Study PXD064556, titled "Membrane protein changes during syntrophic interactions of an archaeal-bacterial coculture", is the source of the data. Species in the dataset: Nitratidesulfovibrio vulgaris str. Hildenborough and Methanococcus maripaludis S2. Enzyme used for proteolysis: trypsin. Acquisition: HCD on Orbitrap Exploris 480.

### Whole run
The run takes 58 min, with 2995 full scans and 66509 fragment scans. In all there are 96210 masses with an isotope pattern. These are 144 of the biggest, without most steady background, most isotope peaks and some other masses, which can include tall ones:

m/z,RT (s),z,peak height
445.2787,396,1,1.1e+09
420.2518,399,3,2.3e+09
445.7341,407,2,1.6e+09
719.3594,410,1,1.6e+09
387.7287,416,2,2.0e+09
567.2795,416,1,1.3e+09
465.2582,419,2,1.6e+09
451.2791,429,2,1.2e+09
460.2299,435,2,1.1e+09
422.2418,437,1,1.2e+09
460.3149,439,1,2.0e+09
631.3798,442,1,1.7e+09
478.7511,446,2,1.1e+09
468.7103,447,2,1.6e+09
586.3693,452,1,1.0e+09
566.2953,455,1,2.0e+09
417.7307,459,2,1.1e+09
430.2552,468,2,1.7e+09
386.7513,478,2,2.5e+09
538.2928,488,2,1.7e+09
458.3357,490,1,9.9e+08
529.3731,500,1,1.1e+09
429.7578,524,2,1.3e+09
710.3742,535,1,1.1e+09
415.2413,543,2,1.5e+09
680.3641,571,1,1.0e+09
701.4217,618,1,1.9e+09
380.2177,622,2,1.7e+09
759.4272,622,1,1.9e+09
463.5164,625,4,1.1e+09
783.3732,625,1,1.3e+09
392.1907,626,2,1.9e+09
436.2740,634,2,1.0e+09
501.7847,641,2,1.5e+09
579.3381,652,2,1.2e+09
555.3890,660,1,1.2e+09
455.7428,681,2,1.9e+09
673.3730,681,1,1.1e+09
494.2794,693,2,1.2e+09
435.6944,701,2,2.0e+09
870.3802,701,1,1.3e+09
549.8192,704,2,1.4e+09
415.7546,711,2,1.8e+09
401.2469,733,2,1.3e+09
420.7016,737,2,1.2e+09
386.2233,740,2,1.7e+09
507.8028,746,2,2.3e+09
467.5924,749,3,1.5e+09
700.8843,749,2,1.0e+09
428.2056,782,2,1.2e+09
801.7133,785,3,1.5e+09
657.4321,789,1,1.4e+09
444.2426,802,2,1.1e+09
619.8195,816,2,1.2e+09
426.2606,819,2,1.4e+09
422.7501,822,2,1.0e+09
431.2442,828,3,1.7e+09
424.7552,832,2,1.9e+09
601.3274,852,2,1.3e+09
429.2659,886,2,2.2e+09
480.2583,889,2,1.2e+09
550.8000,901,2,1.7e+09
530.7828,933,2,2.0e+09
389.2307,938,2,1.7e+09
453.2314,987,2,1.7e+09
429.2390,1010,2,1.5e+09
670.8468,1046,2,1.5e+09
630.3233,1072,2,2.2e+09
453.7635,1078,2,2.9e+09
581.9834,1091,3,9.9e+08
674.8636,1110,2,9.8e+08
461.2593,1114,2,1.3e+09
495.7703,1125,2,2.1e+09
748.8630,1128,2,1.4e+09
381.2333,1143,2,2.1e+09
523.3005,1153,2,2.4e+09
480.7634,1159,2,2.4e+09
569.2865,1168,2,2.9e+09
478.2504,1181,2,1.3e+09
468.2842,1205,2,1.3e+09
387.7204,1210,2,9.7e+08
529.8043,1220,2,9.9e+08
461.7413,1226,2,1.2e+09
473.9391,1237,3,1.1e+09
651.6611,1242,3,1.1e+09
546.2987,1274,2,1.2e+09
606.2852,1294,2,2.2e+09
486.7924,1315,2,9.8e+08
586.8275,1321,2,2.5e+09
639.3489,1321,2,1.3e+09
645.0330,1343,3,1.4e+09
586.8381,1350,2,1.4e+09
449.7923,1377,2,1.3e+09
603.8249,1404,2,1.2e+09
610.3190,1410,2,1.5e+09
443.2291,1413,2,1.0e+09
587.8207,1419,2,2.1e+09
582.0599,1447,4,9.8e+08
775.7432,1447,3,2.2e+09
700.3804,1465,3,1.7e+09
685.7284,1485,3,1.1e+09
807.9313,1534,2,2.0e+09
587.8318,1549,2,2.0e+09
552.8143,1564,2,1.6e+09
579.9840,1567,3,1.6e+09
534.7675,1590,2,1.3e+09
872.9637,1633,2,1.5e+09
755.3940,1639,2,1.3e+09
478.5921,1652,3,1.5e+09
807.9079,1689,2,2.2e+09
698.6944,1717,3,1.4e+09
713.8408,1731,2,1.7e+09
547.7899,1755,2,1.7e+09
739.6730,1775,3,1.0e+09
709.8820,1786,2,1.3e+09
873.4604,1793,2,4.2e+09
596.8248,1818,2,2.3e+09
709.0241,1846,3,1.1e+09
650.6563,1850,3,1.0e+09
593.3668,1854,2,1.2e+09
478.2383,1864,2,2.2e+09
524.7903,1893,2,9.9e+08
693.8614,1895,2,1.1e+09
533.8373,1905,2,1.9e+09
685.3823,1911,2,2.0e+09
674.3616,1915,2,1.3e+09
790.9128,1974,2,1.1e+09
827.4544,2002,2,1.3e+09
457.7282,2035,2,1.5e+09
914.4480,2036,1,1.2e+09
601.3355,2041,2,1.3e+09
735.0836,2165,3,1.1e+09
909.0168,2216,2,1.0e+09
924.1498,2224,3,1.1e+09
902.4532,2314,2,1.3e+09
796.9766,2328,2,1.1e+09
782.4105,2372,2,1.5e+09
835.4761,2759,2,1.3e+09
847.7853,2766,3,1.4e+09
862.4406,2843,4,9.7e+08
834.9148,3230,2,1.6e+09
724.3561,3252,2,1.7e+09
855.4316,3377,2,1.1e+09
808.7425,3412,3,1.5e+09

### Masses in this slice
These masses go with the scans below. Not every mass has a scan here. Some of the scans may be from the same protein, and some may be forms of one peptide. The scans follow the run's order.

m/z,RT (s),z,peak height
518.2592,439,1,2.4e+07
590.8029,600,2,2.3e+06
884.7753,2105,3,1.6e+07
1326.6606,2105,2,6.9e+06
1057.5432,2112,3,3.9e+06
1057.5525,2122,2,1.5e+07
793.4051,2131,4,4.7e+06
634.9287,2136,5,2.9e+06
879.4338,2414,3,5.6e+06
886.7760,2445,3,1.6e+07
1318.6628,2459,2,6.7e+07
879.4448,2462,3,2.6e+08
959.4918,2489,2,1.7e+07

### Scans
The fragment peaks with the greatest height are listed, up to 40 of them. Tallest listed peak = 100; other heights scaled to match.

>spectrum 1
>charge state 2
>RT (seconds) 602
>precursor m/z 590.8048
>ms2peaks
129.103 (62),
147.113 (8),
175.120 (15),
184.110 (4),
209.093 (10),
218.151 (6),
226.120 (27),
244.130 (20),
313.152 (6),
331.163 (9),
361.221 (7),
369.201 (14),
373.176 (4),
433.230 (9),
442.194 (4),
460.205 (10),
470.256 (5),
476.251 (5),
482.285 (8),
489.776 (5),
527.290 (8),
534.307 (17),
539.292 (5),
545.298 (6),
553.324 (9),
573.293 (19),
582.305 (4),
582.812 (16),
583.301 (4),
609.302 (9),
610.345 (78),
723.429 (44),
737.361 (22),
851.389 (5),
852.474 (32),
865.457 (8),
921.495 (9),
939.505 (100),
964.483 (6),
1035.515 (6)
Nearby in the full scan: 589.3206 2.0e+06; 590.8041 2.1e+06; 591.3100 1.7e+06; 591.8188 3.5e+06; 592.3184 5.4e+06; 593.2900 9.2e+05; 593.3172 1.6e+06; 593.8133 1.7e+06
Likeliest peptide: SDIKQEAAYR (probable, 90%)
Fragment matches: 175.120 [y1], 433.230 [y7++], 489.776 [y8++], 609.302 [y5], 737.361 [y6], 865.457 [y7]

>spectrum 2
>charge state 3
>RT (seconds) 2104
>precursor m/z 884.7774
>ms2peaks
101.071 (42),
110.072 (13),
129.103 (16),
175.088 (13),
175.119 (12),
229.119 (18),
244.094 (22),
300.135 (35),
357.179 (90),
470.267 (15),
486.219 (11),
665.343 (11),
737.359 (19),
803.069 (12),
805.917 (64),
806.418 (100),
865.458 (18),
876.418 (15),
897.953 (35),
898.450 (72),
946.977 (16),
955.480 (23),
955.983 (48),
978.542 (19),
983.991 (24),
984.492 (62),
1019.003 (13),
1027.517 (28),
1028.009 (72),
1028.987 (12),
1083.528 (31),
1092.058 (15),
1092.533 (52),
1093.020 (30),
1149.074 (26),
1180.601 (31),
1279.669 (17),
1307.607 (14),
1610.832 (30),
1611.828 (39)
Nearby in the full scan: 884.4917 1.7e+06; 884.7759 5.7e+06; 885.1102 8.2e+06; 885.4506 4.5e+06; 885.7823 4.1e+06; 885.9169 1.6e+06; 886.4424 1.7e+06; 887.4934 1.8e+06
Against scan 1, the neutral mass is about 1471.72 Da heavier. Shared peaks include that scan's y1, y6 and y7.
Likeliest peptide: LDQLESGPW(ox)PSFVSDIKQEAAYR (likely, 65%) / LDQLESGP(ox)WPSFVSDIKQEAAYR (unlikely, 10%) / something unlisted (unlikely, 25%)
Too few site-determining ions to place the modification firmly.
Fragment matches for the first candidate: 101.071 [immonium Q], 175.119 [y1], 229.119 [b2], 244.094 [int(DQ)], 300.135 [int(PW(ox))], 357.179 [b3], 470.267 [b4], 486.219 [int(DQLE)], 737.359 [y6], 805.917 [y14++], 806.418 [y14++ M+1], 865.458 [y7], 897.953 [y15-H2O++], 898.450 [y15-H2O++ M+1], 955.480 [y16++], 955.983 [y16++ M+1], 978.542 [y8], 983.991 [y17++], 1019.003 [y18-NH3++], 1027.517 [y18++], 1149.074 [b21-H2O++], 1180.601 [y10], 1279.669 [y11], 1610.832 [y14], 1611.828 [y14 M+1]

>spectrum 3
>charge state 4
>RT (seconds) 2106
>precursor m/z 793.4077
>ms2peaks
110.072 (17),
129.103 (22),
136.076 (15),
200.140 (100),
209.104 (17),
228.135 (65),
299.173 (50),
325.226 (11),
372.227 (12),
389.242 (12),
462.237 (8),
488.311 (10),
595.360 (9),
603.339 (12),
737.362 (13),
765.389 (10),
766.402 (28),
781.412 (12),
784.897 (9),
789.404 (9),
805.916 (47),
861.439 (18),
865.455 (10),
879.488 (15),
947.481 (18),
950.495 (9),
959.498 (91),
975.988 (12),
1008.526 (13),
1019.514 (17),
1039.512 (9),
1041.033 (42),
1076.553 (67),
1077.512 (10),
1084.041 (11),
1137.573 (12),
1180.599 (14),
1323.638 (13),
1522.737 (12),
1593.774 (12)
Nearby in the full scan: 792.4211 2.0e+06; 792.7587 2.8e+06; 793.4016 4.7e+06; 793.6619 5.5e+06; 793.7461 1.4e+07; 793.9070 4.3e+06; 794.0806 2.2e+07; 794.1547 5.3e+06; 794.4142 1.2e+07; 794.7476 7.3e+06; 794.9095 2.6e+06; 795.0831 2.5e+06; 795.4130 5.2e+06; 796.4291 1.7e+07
Likeliest peptide: HATPKLDQLESGPWPSFVSDIKQEAAYR (probable, 90%)
Fragment matches: 110.072 [immonium H], 136.076 [immonium Y], 209.104 [b2], 737.362 [y6], 805.916 [y14++], 865.455 [y7], 947.481 [y16++], 975.988 [y17++], 1019.514 [y18++], 1084.041 [y19++], 1180.599 [y10]
Likely co-fragmented peptide: NIAYPVKAGAAGEEELYDVLEK (3+, m/z 793.74): 228.135 [b2], 299.173 [b3], 389.242 [y3], 462.237 [b4], 488.311 [y4], 603.339 [y5], 766.402 [y6], 879.488 [y7], 1008.526 [y8], 1137.573 [y9], 1323.638 [y11], 1522.737 [y14], 1593.774 [y15]

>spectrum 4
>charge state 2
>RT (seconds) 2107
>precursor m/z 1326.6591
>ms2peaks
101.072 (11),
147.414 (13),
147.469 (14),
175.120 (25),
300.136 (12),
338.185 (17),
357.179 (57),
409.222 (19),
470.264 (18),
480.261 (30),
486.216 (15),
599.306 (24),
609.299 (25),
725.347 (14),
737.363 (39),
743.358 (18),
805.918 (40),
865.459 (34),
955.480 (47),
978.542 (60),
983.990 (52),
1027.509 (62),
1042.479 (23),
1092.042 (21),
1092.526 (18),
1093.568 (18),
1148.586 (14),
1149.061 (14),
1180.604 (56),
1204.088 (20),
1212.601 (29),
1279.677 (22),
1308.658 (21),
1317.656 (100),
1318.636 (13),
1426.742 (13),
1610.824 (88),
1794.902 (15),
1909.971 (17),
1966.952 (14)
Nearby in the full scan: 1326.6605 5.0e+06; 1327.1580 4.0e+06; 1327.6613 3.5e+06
Relative to scan 3, this peptide measures about 518.30 Da lighter. The peaks in common include that scan's y6, y7, y10 and y14++.
Likeliest peptide: LDQLESGPW(ox)PSFVSDIKQEAAYR (likely, 65%) / LDQLESGP(ox)WPSFVSDIKQEAAYR (unlikely, 10%) / something unlisted (unlikely, 25%)
Too few site-determining ions to place the modification firmly.
Fragment matches for the first candidate: 101.072 [immonium Q], 175.120 [y1], 300.136 [int(PW(ox))], 338.185 [y2], 357.179 [b3], 409.222 [y3], 470.264 [b4], 480.261 [y4], 599.306 [b5], 609.299 [y5], 725.347 [b7-H2O], 737.363 [y6], 743.358 [b7], 805.918 [y14++], 865.459 [y7], 955.480 [y16++], 978.542 [y8], 983.990 [y17++], 1027.509 [y18++], 1093.568 [y9], 1149.061 [b21-H2O++], 1180.604 [y10], 1204.088 [y21-NH3++], 1212.601 [y21++], 1279.677 [y11], 1317.656 [precursor-H2O++], 1426.742 [y12], 1610.824 [y14], 1794.902 [y15-H2O], 1909.971 [y16]

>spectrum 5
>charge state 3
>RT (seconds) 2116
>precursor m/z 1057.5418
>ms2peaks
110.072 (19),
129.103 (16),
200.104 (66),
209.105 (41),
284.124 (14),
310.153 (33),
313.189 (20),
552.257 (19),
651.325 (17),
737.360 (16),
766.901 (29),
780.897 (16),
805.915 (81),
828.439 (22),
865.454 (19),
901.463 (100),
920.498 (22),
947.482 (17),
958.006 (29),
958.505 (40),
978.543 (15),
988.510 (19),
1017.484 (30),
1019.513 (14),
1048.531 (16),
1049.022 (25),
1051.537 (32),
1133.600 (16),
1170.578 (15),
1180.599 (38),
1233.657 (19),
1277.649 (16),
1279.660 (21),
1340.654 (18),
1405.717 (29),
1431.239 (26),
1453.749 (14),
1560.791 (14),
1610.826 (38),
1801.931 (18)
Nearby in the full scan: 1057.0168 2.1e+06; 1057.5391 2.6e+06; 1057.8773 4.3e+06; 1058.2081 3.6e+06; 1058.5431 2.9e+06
Same neutral mass as scan 3, at another charge and at about the same time. Recurring here: that scan's b2, y6, y7, y10, y14++, y16++ and y18++.
Likeliest peptide: HATPKLDQLESGPWPSFVSDIKQEAAYR (probable, 90%)
Fragment matches: 110.072 [immonium H], 209.105 [b2], 310.153 [b3], 737.360 [y6], 780.897 [b14++], 805.915 [y14++], 865.454 [y7], 947.482 [y16++], 978.543 [y8], 1019.513 [y18++], 1051.537 [precursor-H2O+++], 1133.600 [b10], 1180.599 [y10], 1277.649 [b12], 1279.660 [y11], 1431.239 [y25++], 1560.791 [b14], 1610.826 [y14]

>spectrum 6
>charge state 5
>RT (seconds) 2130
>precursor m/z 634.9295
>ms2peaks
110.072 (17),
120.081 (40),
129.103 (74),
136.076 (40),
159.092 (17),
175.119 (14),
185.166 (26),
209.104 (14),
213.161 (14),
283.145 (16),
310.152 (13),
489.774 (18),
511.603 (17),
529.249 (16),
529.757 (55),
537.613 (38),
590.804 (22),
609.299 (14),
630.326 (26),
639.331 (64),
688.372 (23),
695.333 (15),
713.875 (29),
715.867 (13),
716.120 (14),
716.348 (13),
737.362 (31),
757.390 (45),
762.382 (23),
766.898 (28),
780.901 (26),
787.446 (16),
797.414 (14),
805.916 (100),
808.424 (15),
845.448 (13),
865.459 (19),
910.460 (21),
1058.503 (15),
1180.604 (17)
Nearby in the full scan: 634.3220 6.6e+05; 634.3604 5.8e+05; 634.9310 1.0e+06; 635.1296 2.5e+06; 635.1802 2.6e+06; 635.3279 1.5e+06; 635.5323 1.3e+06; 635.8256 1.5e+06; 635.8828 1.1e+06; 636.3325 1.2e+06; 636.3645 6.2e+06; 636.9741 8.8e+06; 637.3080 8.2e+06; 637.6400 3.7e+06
Same neutral mass as scan 5, in a different charge state and at about the same time. Shared peaks include that scan's b2, b3, b14++, y6, y7, y10 and y14++.
Likeliest peptide: HATPKLDQLESGPWPSFVSDIKQEAAYR (probable, 90%)
Fragment matches: 110.072 [immonium H], 120.081 [immonium F], 136.076 [immonium Y], 159.092 [immonium W], 175.119 [y1], 209.104 [b2], 310.152 [b3], 489.774 [y8++], 537.613 [y14+++], 590.804 [y10++], 609.299 [y5], 630.326 [b12-H2O++], 639.331 [b12++], 713.875 [y12++], 737.362 [y6], 757.390 [y13++], 780.901 [b14++], 805.916 [y14++], 865.459 [y7], 1180.604 [y10]

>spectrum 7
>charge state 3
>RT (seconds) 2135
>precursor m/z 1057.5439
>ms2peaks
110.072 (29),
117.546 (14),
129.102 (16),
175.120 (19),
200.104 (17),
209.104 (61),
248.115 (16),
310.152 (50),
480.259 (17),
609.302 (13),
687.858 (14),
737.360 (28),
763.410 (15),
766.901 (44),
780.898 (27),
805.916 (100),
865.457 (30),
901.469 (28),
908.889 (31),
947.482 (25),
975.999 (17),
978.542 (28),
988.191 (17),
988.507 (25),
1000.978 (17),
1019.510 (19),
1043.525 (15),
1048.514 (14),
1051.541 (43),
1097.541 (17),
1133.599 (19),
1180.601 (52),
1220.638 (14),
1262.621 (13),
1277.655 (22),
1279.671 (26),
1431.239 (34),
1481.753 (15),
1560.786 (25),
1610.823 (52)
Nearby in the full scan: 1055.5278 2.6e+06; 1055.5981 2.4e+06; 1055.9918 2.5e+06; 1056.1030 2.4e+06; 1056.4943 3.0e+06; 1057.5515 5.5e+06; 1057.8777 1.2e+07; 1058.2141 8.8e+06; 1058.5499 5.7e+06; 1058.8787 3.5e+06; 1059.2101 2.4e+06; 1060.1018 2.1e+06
Same neutral mass as scan 6, in a different charge state and at about the same time. The peaks in common include that scan's b3, b14++, y1, y5, y6, y7, y10 and y14++.
Likeliest peptide: HATPKLDQLESGPWPSFVSDIKQEAAYR (confident, 99%)
Fragment matches: 110.072 [immonium H], 175.120 [y1], 209.104 [b2], 310.152 [b3], 480.259 [y4], 609.302 [y5], 687.858 [b13++], 737.360 [y6], 763.410 [b7], 780.898 [b14++], 805.916 [y14++], 865.457 [y7], 947.482 [y16++], 975.999 [y17++], 978.542 [y8], 1019.510 [y18++], 1051.541 [precursor-H2O+++], 1133.599 [b10], 1180.601 [y10], 1220.638 [b11], 1277.655 [b12], 1279.671 [y11], 1431.239 [y25++], 1481.753 [y26++], 1560.786 [b14], 1610.823 [y14]

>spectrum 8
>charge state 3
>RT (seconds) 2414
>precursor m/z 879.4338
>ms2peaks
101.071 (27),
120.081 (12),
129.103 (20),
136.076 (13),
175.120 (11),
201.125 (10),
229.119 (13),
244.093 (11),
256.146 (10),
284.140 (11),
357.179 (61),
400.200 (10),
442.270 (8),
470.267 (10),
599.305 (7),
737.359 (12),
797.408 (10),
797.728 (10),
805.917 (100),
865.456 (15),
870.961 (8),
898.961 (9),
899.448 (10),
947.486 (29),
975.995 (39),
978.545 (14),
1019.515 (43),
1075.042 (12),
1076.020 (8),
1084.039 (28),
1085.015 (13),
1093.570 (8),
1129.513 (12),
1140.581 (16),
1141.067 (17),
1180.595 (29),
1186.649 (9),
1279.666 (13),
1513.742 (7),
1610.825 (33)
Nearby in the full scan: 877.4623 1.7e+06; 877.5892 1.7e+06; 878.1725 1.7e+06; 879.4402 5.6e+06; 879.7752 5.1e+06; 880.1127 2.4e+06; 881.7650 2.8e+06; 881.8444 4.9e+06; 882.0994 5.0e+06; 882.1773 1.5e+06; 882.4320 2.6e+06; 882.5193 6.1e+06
Compared with scan 3, this peptide measures about 534.32 Da lighter. Shared peaks include scan 3's y6, y7, y10, y14++, y16++, y17++, y18++ and y19++.
Likeliest peptide: LDQLESGPWPSFVSDIKQEAAYR (probable, 90%)
Fragment matches: 101.071 [immonium Q], 120.081 [immonium F], 136.076 [immonium Y], 175.120 [y1], 201.125 [a2], 229.119 [b2], 244.093 [int(DQ)], 256.146 [int(PW-CO)], 284.140 [int(PW)], 357.179 [b3], 442.270 [a4], 470.267 [b4], 599.305 [b5], 737.359 [y6], 797.408 [y14-NH3++], 805.917 [y14++], 865.456 [y7], 898.961 [y15++], 947.486 [y16++], 975.995 [y17++], 978.545 [y8], 1019.515 [y18++], 1075.042 [y19-H2O++], 1084.039 [y19++], 1093.570 [y9], 1140.581 [y20++], 1141.067 [b21-H2O++], 1180.595 [y10], 1279.666 [y11], 1610.825 [y14]

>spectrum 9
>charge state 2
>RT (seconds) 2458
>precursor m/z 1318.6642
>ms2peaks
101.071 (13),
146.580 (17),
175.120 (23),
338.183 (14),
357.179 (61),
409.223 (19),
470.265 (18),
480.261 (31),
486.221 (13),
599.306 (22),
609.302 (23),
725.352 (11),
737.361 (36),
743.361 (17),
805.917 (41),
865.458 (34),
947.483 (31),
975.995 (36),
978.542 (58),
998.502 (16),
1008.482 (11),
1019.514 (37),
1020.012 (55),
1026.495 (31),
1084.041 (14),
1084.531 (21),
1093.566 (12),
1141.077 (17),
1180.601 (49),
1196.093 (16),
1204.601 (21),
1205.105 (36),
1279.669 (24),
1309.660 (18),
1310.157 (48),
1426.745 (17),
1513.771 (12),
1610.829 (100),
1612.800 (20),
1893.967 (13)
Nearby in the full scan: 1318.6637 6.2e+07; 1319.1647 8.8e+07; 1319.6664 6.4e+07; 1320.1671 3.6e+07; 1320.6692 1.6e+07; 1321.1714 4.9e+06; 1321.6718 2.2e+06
The same neutral mass as scan 8, at another charge. Shared peaks include that scan's y10, y11, y14, y14++, y16++, y17++, y18++ and y19++.
Likeliest peptide: LDQLESGPWPSFVSDIKQEAAYR (confident, 99%)
Fragment matches: 101.071 [immonium Q], 175.120 [y1], 338.183 [y2], 357.179 [b3], 409.223 [y3], 470.265 [b4], 480.261 [y4], 486.221 [int(DQLE)], 599.306 [b5], 609.302 [y5], 725.352 [b7-H2O], 737.361 [y6], 743.361 [b7], 805.917 [y14++], 865.458 [y7], 947.483 [y16++], 975.995 [y17++], 978.542 [y8], 998.502 [a9], 1008.482 [b9-H2O], 1019.514 [y18++], 1020.012 [y18++ M+1], 1026.495 [b9], 1084.041 [y19++], 1093.566 [y9], 1180.601 [y10], 1196.093 [y21-NH3++], 1204.601 [y21++], 1205.105 [y21++ M+1], 1279.669 [y11], 1309.660 [precursor-H2O++], 1310.157 [precursor-NH3++], 1426.745 [y12], 1513.771 [y13], 1610.829 [y14], 1893.967 [y16]

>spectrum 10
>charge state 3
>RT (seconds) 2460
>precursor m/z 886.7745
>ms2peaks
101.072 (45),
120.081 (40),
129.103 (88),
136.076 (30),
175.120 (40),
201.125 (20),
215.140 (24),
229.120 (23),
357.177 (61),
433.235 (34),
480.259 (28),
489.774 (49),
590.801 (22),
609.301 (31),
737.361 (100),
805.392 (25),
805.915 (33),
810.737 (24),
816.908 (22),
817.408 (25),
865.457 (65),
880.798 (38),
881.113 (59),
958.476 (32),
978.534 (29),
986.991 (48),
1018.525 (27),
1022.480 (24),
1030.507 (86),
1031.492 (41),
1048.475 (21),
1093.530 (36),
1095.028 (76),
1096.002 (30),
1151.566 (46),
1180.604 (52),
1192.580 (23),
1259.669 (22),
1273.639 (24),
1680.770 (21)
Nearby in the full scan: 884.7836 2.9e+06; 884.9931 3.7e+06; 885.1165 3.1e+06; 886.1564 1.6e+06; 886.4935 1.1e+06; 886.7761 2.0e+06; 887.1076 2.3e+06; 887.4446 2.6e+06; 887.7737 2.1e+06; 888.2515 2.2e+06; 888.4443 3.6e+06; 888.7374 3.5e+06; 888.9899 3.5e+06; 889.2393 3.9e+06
Likeliest peptide: unassigned

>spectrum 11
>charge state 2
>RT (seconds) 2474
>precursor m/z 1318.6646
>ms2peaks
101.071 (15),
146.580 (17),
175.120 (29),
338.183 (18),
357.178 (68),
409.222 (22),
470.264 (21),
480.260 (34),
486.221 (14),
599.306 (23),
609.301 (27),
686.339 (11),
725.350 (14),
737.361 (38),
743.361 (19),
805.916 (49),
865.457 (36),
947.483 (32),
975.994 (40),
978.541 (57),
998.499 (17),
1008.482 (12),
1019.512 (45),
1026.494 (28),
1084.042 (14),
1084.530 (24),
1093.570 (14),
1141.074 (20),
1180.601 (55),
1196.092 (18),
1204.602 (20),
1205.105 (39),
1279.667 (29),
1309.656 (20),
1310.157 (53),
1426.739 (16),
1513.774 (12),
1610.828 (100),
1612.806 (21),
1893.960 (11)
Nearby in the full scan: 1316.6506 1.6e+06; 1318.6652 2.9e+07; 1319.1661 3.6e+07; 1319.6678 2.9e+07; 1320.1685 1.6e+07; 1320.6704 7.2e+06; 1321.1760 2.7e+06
Same precursor as scan 9 and at about the same time. The peaks in common include that scan's y13, y14, y14++, y16, y16++, y17++, y18++ and y21++.
Likeliest peptide: LDQLESGPWPSFVSDIKQEAAYR (confident, 99%)
Fragment matches: 101.071 [immonium Q], 175.120 [y1], 338.183 [y2], 357.178 [b3], 409.222 [y3], 470.264 [b4], 480.260 [y4], 486.221 [int(DQLE)], 599.306 [b5], 609.301 [y5], 686.339 [b6], 725.350 [b7-H2O], 737.361 [y6], 743.361 [b7], 805.916 [y14++], 865.457 [y7], 947.483 [y16++], 975.994 [y17++], 978.541 [y8], 998.499 [a9], 1008.482 [b9-H2O], 1019.512 [y18++], 1026.494 [b9], 1093.570 [y9], 1141.074 [b21-H2O++], 1180.601 [y10], 1196.092 [y21-NH3++], 1204.602 [y21++], 1205.105 [y21++ M+1], 1279.667 [y11], 1309.656 [precursor-H2O++], 1310.157 [precursor-NH3++], 1426.739 [y12], 1513.774 [y13], 1610.828 [y14], 1893.960 [y16]

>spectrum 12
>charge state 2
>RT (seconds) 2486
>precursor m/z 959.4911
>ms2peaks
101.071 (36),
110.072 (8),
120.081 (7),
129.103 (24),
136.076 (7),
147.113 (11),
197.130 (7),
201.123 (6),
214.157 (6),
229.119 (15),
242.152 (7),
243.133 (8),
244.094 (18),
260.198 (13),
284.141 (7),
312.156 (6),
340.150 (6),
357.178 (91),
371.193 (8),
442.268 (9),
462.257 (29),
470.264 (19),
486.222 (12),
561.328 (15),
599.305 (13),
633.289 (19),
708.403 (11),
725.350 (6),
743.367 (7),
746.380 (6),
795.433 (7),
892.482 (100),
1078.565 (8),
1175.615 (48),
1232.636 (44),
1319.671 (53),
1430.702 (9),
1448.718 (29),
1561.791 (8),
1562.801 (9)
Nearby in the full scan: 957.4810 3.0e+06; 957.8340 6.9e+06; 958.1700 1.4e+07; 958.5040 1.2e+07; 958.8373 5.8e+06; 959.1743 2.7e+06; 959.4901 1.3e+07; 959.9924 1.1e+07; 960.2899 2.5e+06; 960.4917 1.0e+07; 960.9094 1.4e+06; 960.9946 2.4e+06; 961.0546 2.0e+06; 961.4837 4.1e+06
Relative to scan 8, this peptide measures about 718.31 Da lighter. Recurring here: that scan's b2, b3, b4 and b5.
Likeliest peptide: LDQLESGPWPSFVSDIK (confident, 99%)
Fragment matches: 101.071 [immonium Q], 120.081 [immonium F], 129.103 [y1-H2O], 147.113 [y1], 201.123 [a2], 214.157 [int(QL-CO)], 229.119 [b2], 242.152 [int(QL)], 243.133 [int(LE)], 244.094 [int(DQ)], 260.198 [y2], 284.141 [int(PW)], 340.150 [b3-NH3], 357.178 [b3], 371.193 [int(QLE)], 442.268 [a4], 462.257 [y4], 470.264 [b4], 486.222 [int(DQLE)], 561.328 [y5], 599.305 [b5], 633.289 [int(PSFVSD)], 708.403 [y6], 725.350 [b7-H2O], 743.367 [b7], 795.433 [y7], 892.482 [y8], 1078.565 [y9], 1175.615 [y10], 1232.636 [y11], 1319.671 [y12], 1430.702 [y13-H2O], 1448.718 [y13], 1561.791 [y14], 1562.801 [y14 M+1]

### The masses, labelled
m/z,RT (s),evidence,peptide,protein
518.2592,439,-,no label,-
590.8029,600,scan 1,SDIKQEAAYR,dsvA
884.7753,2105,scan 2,LDQLESGPW(ox)PSFVSDIKQEAAYR (uncertain),"dsvA, if the peptide is right"
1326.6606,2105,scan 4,LDQLESGPW(ox)PSFVSDIKQEAAYR (uncertain),"dsvA, if the peptide is right"
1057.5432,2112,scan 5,HATPKLDQLESGPWPSFVSDIKQEAAYR,dsvA
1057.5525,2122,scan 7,HATPKLDQLESGPWPSFVSDIKQEAAYR,dsvA
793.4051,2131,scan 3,HATPKLDQLESGPWPSFVSDIKQEAAYR,dsvA
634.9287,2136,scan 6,HATPKLDQLESGPWPSFVSDIKQEAAYR,dsvA
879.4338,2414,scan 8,LDQLESGPWPSFVSDIKQEAAYR,dsvA
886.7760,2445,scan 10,no label,-
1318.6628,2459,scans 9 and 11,LDQLESGPWPSFVSDIKQEAAYR,dsvA
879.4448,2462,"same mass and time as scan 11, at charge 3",LDQLESGPWPSFVSDIKQEAAYR,dsvA
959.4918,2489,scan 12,LDQLESGPWPSFVSDIK,dsvA

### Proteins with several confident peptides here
- Scans 1, 3, 5, 6, 7, 8, 9, 11 and 12: 4 peptides of Sulfite reductase, dissimilatory-type subunit alpha (dsvA, P45574, Nitratidesulfovibrio vulgaris). These scans cover residues 4-31 of its 437 residues. Scans 2 and 4 may belong here too.